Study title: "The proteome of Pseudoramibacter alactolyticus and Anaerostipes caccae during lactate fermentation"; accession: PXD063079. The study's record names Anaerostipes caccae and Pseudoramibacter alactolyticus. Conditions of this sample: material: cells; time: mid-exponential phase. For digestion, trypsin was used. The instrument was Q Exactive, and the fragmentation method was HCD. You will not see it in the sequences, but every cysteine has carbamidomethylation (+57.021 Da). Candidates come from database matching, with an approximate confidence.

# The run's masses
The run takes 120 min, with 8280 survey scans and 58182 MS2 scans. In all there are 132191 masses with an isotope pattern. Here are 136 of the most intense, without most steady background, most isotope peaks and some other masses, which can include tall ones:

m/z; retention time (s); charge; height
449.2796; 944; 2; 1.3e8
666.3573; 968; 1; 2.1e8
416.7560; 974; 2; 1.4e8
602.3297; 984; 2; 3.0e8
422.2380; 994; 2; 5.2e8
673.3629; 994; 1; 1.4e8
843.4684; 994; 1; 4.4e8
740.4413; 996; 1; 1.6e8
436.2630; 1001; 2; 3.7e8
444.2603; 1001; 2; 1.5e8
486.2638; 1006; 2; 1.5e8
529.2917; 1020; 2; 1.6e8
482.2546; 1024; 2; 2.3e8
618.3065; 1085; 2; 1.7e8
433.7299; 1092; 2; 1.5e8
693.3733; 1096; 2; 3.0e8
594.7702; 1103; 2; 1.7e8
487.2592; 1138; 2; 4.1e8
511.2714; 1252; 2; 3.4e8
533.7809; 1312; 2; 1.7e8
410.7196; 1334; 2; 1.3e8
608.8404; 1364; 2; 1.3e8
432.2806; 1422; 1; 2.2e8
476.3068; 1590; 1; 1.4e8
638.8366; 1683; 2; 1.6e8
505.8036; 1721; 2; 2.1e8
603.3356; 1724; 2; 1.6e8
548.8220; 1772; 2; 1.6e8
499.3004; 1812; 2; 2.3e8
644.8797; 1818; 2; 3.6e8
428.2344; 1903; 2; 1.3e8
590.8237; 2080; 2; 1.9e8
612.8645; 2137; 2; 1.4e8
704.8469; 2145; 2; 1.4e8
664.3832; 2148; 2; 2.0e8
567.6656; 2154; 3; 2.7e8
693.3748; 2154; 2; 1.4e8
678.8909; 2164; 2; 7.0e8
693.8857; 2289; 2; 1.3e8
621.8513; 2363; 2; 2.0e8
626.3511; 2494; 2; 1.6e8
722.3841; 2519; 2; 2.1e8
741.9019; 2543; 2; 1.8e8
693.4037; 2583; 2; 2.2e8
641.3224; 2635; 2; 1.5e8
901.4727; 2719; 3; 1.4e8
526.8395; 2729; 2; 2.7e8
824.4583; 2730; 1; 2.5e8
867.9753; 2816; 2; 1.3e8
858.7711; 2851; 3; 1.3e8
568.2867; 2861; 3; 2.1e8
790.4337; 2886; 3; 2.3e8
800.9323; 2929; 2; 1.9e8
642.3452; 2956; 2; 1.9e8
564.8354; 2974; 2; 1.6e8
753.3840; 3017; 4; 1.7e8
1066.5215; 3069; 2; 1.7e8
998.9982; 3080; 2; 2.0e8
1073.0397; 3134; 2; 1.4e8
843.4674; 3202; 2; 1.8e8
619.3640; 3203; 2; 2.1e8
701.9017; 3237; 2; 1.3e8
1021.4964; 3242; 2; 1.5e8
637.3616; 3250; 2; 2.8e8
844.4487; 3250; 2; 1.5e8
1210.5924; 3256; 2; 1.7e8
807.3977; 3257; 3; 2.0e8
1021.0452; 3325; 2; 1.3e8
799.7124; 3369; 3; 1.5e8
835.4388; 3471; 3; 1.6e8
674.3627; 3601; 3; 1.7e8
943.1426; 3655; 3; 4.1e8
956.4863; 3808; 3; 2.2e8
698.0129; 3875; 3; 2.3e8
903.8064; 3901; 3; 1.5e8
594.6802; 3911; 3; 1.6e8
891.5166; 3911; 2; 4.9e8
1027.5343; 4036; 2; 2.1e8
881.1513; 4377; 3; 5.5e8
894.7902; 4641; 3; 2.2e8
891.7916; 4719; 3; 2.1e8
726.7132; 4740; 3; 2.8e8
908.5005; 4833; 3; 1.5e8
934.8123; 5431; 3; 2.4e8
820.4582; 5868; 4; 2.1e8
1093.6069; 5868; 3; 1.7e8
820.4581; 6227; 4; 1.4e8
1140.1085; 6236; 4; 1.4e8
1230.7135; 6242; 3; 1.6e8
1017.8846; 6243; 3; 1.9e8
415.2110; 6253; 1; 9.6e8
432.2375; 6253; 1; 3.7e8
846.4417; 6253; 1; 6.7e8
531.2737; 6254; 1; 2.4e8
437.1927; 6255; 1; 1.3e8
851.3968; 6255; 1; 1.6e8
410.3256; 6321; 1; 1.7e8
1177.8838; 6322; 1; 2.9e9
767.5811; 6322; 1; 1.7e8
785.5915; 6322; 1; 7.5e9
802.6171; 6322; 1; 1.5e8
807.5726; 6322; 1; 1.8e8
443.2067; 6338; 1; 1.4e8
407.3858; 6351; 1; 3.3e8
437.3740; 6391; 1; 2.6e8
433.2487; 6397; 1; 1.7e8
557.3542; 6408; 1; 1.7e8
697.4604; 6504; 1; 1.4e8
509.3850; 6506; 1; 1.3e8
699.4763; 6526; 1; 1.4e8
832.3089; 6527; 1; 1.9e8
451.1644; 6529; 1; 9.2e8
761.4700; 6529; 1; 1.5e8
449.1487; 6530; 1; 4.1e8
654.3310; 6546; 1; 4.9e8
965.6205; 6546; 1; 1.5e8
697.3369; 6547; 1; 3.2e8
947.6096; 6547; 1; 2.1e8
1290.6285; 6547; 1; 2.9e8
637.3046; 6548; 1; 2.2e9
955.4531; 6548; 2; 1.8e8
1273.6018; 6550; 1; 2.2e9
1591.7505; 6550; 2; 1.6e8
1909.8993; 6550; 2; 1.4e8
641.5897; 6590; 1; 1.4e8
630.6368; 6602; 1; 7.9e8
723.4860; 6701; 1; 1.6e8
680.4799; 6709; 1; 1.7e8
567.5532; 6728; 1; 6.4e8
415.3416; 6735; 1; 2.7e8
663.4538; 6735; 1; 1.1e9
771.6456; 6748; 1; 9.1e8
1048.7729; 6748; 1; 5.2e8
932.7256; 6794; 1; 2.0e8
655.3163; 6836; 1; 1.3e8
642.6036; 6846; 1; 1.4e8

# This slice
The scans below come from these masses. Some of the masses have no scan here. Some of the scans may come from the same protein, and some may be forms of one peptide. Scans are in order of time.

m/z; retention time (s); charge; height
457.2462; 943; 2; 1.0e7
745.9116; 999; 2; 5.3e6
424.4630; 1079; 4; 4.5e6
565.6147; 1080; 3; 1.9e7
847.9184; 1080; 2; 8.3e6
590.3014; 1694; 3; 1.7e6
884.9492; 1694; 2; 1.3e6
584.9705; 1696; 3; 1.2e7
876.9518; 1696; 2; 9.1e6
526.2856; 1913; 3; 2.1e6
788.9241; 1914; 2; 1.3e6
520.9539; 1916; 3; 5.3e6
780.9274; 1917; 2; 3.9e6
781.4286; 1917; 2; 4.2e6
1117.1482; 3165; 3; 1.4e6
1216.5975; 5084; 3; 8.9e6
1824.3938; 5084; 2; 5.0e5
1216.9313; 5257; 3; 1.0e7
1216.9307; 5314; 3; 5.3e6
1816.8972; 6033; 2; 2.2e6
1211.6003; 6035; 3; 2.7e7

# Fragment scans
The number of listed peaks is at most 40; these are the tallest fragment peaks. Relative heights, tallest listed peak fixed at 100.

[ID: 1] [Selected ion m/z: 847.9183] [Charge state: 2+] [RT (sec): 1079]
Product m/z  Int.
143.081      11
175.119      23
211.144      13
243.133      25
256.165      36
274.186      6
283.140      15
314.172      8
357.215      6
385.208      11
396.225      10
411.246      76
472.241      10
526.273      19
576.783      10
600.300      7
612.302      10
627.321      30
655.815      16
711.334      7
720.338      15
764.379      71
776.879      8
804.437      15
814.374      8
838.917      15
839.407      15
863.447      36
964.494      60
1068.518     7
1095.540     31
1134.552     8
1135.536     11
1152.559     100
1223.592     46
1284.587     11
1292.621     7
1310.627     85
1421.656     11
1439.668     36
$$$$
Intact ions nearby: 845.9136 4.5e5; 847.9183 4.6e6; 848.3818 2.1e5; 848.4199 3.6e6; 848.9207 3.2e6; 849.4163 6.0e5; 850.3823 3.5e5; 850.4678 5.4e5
Best match: AALESAGMTVHTDHVR
Posterior probability: 99%
Next best: none
Source protein: LUD domain-containing protein (HMP0721_2472, E6MKD6)
Explained peaks: 1152.559 [y10]; 1310.627 [y12]; 411.246 [y3]; 764.379 [y6]; 964.494 [y8]; 1223.592 [y11]; 1439.668 [y13]; 256.165 [b3]; 863.447 [y7]; 1095.540 [y9]; 627.321 [y5]; 243.133 [LE internal]; 175.119 [y1]; 526.273 [y4]; 655.815 [y12(2+)]; 720.338 [y13(2+)]; 839.407 [parent-NH3(2+)]; 838.917 [parent-H2O(2+)]; 1284.587 [b13]; 385.208 [b4]; 1135.536 [y10-NH3]; 1421.656 [b14]; 143.081 [b2]; 576.783 [y10(2+)]; 472.241 [b5]; 612.302 [y11(2+)]; 814.374 [b9-H2O]; 1134.552 [y10-H2O]; 776.879 [y14(2+)]; 314.172 [ALE internal]; 1068.518 [b11]; 1292.621 [y12-H2O]; 600.300 [b7]; 711.334 [b14(2+)]; 274.186 [y2]; 357.215 [a4]

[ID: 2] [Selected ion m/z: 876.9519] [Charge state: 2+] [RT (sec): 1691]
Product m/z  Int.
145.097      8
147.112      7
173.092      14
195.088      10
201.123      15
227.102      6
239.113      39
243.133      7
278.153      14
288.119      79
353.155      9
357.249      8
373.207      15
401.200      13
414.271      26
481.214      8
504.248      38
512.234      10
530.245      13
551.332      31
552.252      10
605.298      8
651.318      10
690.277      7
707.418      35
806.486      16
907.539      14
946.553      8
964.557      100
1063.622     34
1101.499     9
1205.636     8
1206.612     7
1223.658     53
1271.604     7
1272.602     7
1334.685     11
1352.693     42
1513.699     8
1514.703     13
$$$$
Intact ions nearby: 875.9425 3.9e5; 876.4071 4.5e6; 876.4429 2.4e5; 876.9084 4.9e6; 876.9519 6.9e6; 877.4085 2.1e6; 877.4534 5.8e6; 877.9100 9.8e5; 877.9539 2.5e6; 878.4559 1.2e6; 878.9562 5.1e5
Best match: TADIECVGTVGVHGPIK
Posterior probability: 99%
Next best: none
Source protein: LUD domain-containing protein (HMP0721_2472, E6MKD6)
Explained peaks: 964.557 [y10]; 288.119 [b3]; 1223.658 [y12]; 1352.693 [y13]; 707.418 [y7]; 1063.622 [y11]; 551.332 [y5]; 414.271 [y4]; 806.486 [y8]; 373.207 [a4]; 201.123 [TV internal]; 173.092 [b2]; 907.539 [y9]; 530.245 [b5]; 401.200 [b4]; 1334.685 [y13-H2O]; 512.234 [b5-H2O]; 195.088 [HG internal]; 145.097 [a2]; 1205.636 [y12-H2O]; 946.553 [y10-H2O]; 357.249 [y3]; 243.133 [IE internal]; 690.277 [b6]; 147.112 [y1]
Further peaks fit a co-eluting peptide: THNQAVFDAYTPEMK (2+, m/z 876.41): 239.113 [b2]; 278.153 [y2]; 353.155 [b3]; 481.214 [b4]; 504.248 [y4]; 552.252 [b5]; 605.298 [y5]; 651.318 [b6]; 1271.604 [y11]; 1513.699 [y13]

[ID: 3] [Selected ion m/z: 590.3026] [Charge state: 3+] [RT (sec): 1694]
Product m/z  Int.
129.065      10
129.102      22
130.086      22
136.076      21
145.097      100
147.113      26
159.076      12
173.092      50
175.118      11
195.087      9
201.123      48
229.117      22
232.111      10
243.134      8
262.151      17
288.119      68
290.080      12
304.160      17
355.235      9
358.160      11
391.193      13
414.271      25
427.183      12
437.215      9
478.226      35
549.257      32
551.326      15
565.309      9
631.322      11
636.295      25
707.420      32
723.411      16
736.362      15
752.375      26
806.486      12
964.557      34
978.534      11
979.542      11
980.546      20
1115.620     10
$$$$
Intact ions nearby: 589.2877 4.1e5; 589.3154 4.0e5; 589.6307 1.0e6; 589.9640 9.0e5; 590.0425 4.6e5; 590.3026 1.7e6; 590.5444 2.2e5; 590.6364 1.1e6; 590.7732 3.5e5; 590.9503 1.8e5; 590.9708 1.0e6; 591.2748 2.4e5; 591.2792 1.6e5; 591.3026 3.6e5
Best match: unidentified

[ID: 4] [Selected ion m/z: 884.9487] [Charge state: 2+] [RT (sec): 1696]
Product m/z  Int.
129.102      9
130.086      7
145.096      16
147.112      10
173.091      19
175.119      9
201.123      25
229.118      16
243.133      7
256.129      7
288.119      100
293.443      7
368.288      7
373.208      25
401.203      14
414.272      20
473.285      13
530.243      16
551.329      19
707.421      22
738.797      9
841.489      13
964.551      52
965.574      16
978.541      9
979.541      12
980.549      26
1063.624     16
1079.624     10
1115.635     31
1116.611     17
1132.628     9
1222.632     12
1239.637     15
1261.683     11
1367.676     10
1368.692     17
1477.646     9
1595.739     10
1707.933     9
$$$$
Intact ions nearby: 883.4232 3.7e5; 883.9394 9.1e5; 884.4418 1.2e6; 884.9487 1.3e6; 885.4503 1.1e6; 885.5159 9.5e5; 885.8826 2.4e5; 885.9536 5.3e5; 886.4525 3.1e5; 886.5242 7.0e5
Best match: unidentified

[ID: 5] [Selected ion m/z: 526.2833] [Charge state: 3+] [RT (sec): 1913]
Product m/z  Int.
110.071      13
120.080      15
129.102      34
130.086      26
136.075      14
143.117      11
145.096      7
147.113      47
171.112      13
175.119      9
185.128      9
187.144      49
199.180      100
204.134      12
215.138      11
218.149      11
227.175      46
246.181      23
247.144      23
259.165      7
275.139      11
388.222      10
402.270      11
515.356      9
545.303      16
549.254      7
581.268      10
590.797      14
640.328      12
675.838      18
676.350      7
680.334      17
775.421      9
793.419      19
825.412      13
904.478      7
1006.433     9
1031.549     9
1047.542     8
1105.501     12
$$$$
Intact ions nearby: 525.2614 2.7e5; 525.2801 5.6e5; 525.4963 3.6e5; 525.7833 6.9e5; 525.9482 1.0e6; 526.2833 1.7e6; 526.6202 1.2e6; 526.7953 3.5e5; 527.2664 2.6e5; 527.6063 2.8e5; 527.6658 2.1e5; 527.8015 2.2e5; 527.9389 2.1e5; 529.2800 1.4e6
Best match: IIATM[Oxidation]SEHYIGVVK
Posterior probability: 99%
Next best: none
Source protein: LUD domain-containing protein (HMP0721_2472, E6MKD6)
Explained peaks: 199.180 [a2]; 147.113 [y1]; 227.175 [b2]; 129.102 [y1-H2O]; 130.086 [y1-NH3]; 246.181 [y2]; 675.838 [y12(2+)]; 136.075 [imm Y]; 110.071 [imm H]; 171.112 [IG internal]; 402.270 [y4]; 143.117 [IG-CO internal]; 1031.549 [y9]; 515.356 [y5]; 185.128 [IA internal]

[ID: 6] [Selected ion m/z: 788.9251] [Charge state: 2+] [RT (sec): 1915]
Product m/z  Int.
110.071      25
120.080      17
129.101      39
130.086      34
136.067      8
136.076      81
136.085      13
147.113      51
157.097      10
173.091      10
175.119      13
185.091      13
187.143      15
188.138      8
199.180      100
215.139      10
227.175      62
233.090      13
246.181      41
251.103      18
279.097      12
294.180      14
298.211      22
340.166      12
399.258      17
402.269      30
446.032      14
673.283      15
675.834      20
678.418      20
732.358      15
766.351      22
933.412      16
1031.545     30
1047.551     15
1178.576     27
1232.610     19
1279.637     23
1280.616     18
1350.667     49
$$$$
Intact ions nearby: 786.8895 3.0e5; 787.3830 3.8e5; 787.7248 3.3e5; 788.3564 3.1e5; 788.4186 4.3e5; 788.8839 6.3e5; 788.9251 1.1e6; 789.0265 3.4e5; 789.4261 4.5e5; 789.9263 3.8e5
The same neutral mass as scan 5, in a different charge state and at about the same time. Shared peaks include scan 5's b2, y1, y2, y4, y9 and y12(2+).
Best match: IIATM[Oxidation]SEHYIGVVK
Posterior probability: 99%
Next best: none
Source protein: LUD domain-containing protein (HMP0721_2472, E6MKD6)
Explained peaks: 199.180 [a2]; 136.076 [imm Y]; 227.175 [b2]; 147.113 [y1]; 1350.667 [y12]; 246.181 [y2]; 129.101 [y1-H2O]; 130.086 [y1-NH3]; 402.269 [y4]; 1031.545 [y9]; 1178.576 [y10]; 110.071 [imm H]; 1279.637 [y11]; 298.211 [b3]; 675.834 [y12(2+)]; 678.418 [y6]; 1232.610 [b11]; 399.258 [b4]; 157.097 [GV internal]; 173.091 [AT internal]

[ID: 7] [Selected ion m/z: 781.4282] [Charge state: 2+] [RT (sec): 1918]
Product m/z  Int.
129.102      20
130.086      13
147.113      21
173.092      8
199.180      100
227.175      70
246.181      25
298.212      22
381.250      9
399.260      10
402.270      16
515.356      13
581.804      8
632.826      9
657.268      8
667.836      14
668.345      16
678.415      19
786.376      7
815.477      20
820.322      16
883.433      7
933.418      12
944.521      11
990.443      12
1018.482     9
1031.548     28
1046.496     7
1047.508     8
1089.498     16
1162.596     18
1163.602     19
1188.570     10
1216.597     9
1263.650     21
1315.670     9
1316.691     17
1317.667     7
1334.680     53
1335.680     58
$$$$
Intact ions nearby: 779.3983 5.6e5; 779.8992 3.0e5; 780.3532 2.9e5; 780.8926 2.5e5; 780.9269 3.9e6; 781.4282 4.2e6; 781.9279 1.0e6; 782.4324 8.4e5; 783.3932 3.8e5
Best match: IIATMSEHYIGVVK selected as M+1
Posterior probability: 99%
Next best: none
Source protein: LUD domain-containing protein (HMP0721_2472, E6MKD6)
Explained peaks: 199.180 [a2]; 227.175 [b2]; 1335.680 [y12 M+1]; 1334.680 [y12]; 1031.548 [y9]; 246.181 [y2]; 298.212 [b3]; 147.113 [y1]; 1263.650 [y11]; 815.477 [y7]; 129.102 [y1-H2O]; 678.415 [y6]; 1163.602 [y10 M+1]; 1162.596 [y10]; 402.270 [y4]; 667.836 [y12(2+)]; 130.086 [y1-NH3]; 515.356 [y5]; 944.521 [y8]; 399.260 [b4]; 1315.670 [b12]; 1216.597 [b11]; 381.250 [b4-H2O]; 173.092 [AT internal]; 1047.508 [b9 M+1]; 581.804 [y10(2+)]; 1046.496 [b9]; 883.433 [b8]

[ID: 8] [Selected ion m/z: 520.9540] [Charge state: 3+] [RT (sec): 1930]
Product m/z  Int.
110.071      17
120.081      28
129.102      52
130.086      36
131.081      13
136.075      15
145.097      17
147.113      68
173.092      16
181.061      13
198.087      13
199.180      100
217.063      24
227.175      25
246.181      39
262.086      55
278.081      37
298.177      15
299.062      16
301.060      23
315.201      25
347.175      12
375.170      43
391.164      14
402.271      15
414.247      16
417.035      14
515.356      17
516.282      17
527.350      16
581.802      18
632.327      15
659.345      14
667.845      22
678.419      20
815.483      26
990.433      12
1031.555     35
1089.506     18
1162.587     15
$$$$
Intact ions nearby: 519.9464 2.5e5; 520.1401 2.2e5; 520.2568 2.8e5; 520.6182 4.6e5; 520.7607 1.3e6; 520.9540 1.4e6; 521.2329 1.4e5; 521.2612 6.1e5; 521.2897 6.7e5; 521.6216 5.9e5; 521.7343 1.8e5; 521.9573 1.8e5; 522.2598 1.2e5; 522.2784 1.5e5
Against scan 5, this peptide measures about 15.99 Da lighter. Shared peaks include that scan's b2, y1, y2, y4, y5 and y9. Shifted by that mass, divided by the ion's charge: that scan's y12(2+) to 667.845.
Best match: IIATMSEHYIGVVK
Posterior probability: 99%
Next best: none
Source protein: LUD domain-containing protein (HMP0721_2472, E6MKD6)
Explained peaks: 199.180 [a2]; 147.113 [y1]; 129.102 [y1-H2O]; 246.181 [y2]; 130.086 [y1-NH3]; 1031.555 [y9]; 815.483 [y7]; 227.175 [b2]; 667.845 [y12(2+)]; 678.419 [y6]; 581.802 [y10(2+)]; 110.071 [imm H]; 145.097 [AT-CO internal]; 516.282 [y9(2+)]; 515.356 [y5]; 173.092 [AT internal]; 402.271 [y4]; 136.075 [imm Y]; 632.327 [y11(2+)]; 1162.587 [y10]; 391.164 [ATMS internal]

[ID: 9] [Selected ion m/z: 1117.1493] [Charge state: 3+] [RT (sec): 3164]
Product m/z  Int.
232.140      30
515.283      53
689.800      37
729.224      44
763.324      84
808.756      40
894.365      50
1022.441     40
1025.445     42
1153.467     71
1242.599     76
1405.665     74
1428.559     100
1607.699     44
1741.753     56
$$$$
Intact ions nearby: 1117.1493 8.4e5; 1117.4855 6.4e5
Best match: NAETDKGGVTEN[Deamidated]GYGIAELGSMMQMSDDVDGR selected as M+1
Posterior probability: 50%
Next best: N[Deamidated]AETDKGGVTENGYGIAELGSMMQMSDDVDGR selected as M+1 (confidence 5%)
Source protein: LUD domain-containing protein (HMP0721_2472, E6MKD6), if the peptide is right
Explained peaks, assuming the first: 1428.559 [y13]; 763.324 [y7]; 1153.467 [y10]; 1741.753 [y16]; 894.365 [y8]; 1607.699 [b16]; 1022.441 [y9]; 232.140 [y2]

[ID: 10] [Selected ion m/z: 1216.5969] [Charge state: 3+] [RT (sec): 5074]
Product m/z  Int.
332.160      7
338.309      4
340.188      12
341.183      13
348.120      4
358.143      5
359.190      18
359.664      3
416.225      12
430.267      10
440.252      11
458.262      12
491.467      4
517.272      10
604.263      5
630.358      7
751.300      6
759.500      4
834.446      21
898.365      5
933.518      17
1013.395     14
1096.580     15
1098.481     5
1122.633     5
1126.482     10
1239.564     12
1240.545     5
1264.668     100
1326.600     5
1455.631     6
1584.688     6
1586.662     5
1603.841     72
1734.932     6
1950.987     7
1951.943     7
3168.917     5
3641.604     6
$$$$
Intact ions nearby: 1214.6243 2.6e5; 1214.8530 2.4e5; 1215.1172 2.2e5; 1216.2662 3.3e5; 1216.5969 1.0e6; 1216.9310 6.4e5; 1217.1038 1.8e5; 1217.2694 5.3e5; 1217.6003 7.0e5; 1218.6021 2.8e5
Best match: GSTIVPLYDDM[Oxidation]FDILSEMPELPAYVGFITGPSR selected as M+1
Posterior probability: 60%
Next best: GSTIVPLYDDMFDILSEM[Oxidation]PELPAYVGFITGPSR selected as M+1 (confidence 25%); GSTIVP[Oxidation]LYDDMFDILSEMPELPAYVGFITGPSR selected as M+1 (confidence 5%)
Source protein: LUD domain-containing protein (HMP0721_2472, E6MKD6)
Explained peaks, assuming the first: 1264.668 [y12]; 1603.841 [y15]; 834.446 [y8]; 359.190 [b4]; 933.518 [y9]; 1096.580 [y10]; 341.183 [b4-H2O]; 416.225 [y4]; 458.262 [b5]; 340.188 [PEL internal]; 440.252 [b5-H2O]; 517.272 [y5]; 430.267 [a5]; 1950.987 [y18]; 332.160 [PAY internal]; 630.358 [y6]; 751.300 [PLYDDM[Oxidation] internal]; 604.263 [PLYDD internal]; 358.143 [EMP internal]; 348.120 [SEM internal]

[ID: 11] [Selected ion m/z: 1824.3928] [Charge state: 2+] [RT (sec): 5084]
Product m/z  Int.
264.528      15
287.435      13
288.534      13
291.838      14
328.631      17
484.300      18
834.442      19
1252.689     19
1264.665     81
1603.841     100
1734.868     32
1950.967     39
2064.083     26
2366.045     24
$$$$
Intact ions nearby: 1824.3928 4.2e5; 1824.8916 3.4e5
Best match: GSTIVPLYDDM[Oxidation]FDILSEMPELPAYVGFITGPSR selected as M+1
Posterior probability: 55%
Next best: GSTIVP[Oxidation]LYDDMFDILSEMPELPAYVGFITGPSR selected as M+1 (confidence 5%)
Source protein: LUD domain-containing protein (HMP0721_2472, E6MKD6), if the peptide is right
Explained peaks, assuming the first: 1603.841 [y15]; 1264.665 [y12]; 1950.967 [y18]; 1734.868 [y16]; 2064.083 [y19]; 834.442 [y8]

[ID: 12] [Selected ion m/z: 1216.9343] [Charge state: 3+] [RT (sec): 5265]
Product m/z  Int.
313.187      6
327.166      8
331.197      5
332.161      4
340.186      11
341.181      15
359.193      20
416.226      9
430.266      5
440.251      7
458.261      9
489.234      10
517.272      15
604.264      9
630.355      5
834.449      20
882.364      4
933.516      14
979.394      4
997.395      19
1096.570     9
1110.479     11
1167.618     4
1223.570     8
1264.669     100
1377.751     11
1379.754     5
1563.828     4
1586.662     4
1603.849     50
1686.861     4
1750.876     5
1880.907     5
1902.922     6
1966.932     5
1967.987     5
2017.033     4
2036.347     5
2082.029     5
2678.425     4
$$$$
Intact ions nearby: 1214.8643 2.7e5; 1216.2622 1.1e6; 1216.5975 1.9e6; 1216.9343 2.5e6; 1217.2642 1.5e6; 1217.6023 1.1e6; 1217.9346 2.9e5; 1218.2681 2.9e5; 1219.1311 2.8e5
Best match: GSTIVPLYDDMFDILSEM[Oxidation]PELPAYVGFITGPSR selected as M+2
Posterior probability: 75%
Next best: GSTIVPLYDDM[Oxidation]FDILSEMPELPAYVGFITGPSR selected as M+2 (confidence 10%)
Source protein: LUD domain-containing protein (HMP0721_2472, E6MKD6)
Explained peaks, assuming the first: 1264.669 [y12]; 1603.849 [y15]; 834.449 [y8]; 359.193 [b4]; 517.272 [y5]; 341.181 [b4-H2O]; 933.516 [y9]; 340.186 [PEL internal]; 1377.751 [y13]; 489.234 [PLYD internal]; 1096.570 [y10]; 604.264 [PLYDD internal]; 416.226 [y4]; 458.261 [b5]; 440.251 [b5-H2O]; 331.197 [a4]; 630.355 [y6]; 430.266 [a5]; 1750.876 [y16]; 1167.618 [y11]; 332.161 [PAY internal]

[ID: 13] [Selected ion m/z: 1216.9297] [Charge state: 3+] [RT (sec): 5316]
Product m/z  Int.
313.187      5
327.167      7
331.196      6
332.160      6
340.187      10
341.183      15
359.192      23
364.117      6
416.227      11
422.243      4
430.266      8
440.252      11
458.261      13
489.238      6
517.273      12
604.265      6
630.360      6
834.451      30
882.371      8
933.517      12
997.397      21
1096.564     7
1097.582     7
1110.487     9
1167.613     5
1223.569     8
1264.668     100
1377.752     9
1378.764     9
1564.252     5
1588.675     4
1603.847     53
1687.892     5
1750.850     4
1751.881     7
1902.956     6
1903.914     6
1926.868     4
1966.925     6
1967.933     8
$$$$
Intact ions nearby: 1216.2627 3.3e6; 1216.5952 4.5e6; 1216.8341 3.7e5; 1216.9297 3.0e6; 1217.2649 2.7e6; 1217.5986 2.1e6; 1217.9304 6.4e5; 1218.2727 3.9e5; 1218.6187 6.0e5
Best match: GSTIVPLYDDMFDILSEM[Oxidation]PELPAYVGFITGPSR selected as M+2
Posterior probability: 55%
Next best: GSTIVPLYDDM[Oxidation]FDILSEMPELPAYVGFITGPSR selected as M+2 (confidence 30%)
Source protein: LUD domain-containing protein (HMP0721_2472, E6MKD6)
Explained peaks, assuming the first: 1264.668 [y12]; 1603.847 [y15]; 834.451 [y8]; 359.192 [b4]; 341.183 [b4-H2O]; 458.261 [b5]; 933.517 [y9]; 517.273 [y5]; 416.227 [y4]; 440.252 [b5-H2O]; 340.187 [PEL internal]; 1378.764 [y13 M+1]; 1377.752 [y13]; 430.266 [a5]; 1096.564 [y10]; 1751.881 [y31(2+)]; 604.265 [PLYDD internal]; 1902.956 [y18-CH4SO]; 489.238 [PLYD internal]; 331.196 [a4]; 332.160 [PAY internal]; 630.360 [y6]; 364.117 [SEM[Oxidation] internal]; 1167.613 [y11]

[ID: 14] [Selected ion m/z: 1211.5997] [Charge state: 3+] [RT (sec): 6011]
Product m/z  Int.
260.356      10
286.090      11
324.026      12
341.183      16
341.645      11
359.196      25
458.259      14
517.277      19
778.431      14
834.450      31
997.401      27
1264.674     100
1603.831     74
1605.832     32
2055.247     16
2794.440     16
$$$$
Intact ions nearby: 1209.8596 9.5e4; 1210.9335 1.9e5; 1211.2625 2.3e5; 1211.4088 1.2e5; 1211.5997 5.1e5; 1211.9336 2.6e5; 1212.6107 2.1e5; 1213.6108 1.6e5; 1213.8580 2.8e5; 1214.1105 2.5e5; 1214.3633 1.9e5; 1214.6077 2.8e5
Best match: GSTIVPLYDDMFDILSEMPELPAYVGFITGPSR selected as M+2
Posterior probability: 60%
Next best: none
Source protein: LUD domain-containing protein (HMP0721_2472, E6MKD6), if the peptide is right
Explained peaks: 1264.674 [y12]; 1603.831 [y15]; 834.450 [y8]; 359.196 [b4]; 517.277 [y5]; 341.183 [b4-H2O]; 458.259 [b5]

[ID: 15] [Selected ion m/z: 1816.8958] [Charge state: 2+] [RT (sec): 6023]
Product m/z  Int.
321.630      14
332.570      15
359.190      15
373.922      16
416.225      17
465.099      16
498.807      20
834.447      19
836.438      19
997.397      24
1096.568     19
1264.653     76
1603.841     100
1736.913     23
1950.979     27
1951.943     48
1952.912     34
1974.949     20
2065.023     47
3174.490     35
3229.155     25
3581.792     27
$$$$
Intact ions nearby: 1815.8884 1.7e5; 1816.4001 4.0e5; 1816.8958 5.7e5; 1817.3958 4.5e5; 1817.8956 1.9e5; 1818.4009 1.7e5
Best match: GSTIVPLYDDMFDILSEMPELPAYVGFITGPSR selected as M+2
Posterior probability: 60%
Next best: none
Source protein: LUD domain-containing protein (HMP0721_2472, E6MKD6), if the peptide is right
Explained peaks: 1603.841 [y15]; 1264.653 [y12]; 1950.979 [y18]; 1096.568 [y10]; 834.447 [y8]; 416.225 [y4]; 359.190 [b4]

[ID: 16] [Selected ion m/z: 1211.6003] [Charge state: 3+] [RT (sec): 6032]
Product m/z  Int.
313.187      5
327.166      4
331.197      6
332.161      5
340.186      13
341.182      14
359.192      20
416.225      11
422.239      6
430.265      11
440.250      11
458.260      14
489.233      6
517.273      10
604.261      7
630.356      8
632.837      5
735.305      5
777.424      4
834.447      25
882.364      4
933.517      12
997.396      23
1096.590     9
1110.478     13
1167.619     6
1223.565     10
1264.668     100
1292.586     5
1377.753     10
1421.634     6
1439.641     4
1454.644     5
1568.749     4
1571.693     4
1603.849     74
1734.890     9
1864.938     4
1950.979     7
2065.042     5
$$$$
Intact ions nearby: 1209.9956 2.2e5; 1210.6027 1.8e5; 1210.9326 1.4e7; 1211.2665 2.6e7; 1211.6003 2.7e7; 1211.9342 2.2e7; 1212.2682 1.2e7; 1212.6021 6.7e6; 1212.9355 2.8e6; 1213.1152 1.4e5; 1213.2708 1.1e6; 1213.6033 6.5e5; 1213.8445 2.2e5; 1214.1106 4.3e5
Best match: GSTIVPLYDDMFDILSEMPELPAYVGFITGPSR selected as M+2
Posterior probability: 99%
Next best: none
Source protein: LUD domain-containing protein (HMP0721_2472, E6MKD6)
Explained peaks: 1264.668 [y12]; 1603.849 [y15]; 834.447 [y8]; 359.192 [b4]; 341.182 [b4-H2O]; 458.260 [b5]; 340.186 [PEL internal]; 933.517 [y9]; 440.250 [b5-H2O]; 430.265 [a5]; 416.225 [y4]; 1377.753 [y13]; 517.273 [y5]; 1734.890 [y16]; 630.356 [y6]; 604.261 [PLYDD internal]; 1950.979 [y18]; 489.233 [PLYD internal]; 1167.619 [y11]; 331.197 [a4]; 1454.644 [b13]; 332.161 [PAY internal]; 632.837 [y12(2+)]; 735.305 [PLYDDM internal]; 777.424 [y7]

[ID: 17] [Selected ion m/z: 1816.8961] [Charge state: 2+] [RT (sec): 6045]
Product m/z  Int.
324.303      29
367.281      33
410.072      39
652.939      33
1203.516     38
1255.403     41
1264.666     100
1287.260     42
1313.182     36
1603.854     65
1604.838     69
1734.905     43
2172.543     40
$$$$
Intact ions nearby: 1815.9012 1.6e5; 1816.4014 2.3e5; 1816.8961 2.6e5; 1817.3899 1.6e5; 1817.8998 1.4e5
Best match: GSTIVPLYDDMFDILSEMPELPAYVGFITGPSR selected as M+2
Posterior probability: 60%
Next best: none
Source protein: LUD domain-containing protein (HMP0721_2472, E6MKD6), if the peptide is right
Explained peaks: 1264.666 [y12]; 1603.854 [y15]; 1734.905 [y16]

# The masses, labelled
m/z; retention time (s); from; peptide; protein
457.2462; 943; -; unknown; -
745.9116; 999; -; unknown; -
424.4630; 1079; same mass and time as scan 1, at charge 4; AALESAGMTVHTDHVR; LUD domain-containing protein (E6MKD6)
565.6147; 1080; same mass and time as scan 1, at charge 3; AALESAGMTVHTDHVR; LUD domain-containing protein (E6MKD6)
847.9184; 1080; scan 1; AALESAGMTVHTDHVR; LUD domain-containing protein (E6MKD6)
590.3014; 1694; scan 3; unknown; -
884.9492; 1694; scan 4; unknown; -
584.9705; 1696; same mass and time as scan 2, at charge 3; TADIECVGTVGVHGPIK; LUD domain-containing protein (E6MKD6)
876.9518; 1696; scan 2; TADIECVGTVGVHGPIK; LUD domain-containing protein (E6MKD6)
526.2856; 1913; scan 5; IIATM[Oxidation]SEHYIGVVK; LUD domain-containing protein (E6MKD6)
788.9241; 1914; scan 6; IIATM[Oxidation]SEHYIGVVK; LUD domain-containing protein (E6MKD6)
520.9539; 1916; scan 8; IIATMSEHYIGVVK; LUD domain-containing protein (E6MKD6)
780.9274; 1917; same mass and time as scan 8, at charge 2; IIATMSEHYIGVVK; LUD domain-containing protein (E6MKD6)
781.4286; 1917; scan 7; IIATMSEHYIGVVK selected as M+1; LUD domain-containing protein (E6MKD6)
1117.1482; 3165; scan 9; NAETDKGGVTEN[Deamidated]GYGIAELGSMMQMSDDVDGR selected as M+1 (uncertain); LUD domain-containing protein (E6MKD6), if the peptide is right
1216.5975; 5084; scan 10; GSTIVPLYDDM[Oxidation]FDILSEMPELPAYVGFITGPSR selected as M+1 (site uncertain); LUD domain-containing protein (E6MKD6)
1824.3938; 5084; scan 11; GSTIVPLYDDM[Oxidation]FDILSEMPELPAYVGFITGPSR selected as M+1 (uncertain); LUD domain-containing protein (E6MKD6), if the peptide is right
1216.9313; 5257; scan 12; GSTIVPLYDDMFDILSEM[Oxidation]PELPAYVGFITGPSR selected as M+2 (site uncertain); LUD domain-containing protein (E6MKD6)
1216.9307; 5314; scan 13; GSTIVPLYDDMFDILSEM[Oxidation]PELPAYVGFITGPSR selected as M+2 (site uncertain); LUD domain-containing protein (E6MKD6)
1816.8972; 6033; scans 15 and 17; GSTIVPLYDDMFDILSEMPELPAYVGFITGPSR selected as M+2 (uncertain); LUD domain-containing protein (E6MKD6), if the peptide is right
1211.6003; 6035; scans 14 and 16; GSTIVPLYDDMFDILSEMPELPAYVGFITGPSR selected as M+2; LUD domain-containing protein (E6MKD6)

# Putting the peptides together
- Scans 1, 2, 5, 6, 7, 8, 10, 12, 13 and 16: 4 peptides of LUD domain-containing protein (HMP0721_2472, E6MKD6). These scans cover residues 60-75 and 109-172 of its 181 residues. Scans 9, 11, 14, 15 and 17 may belong here too.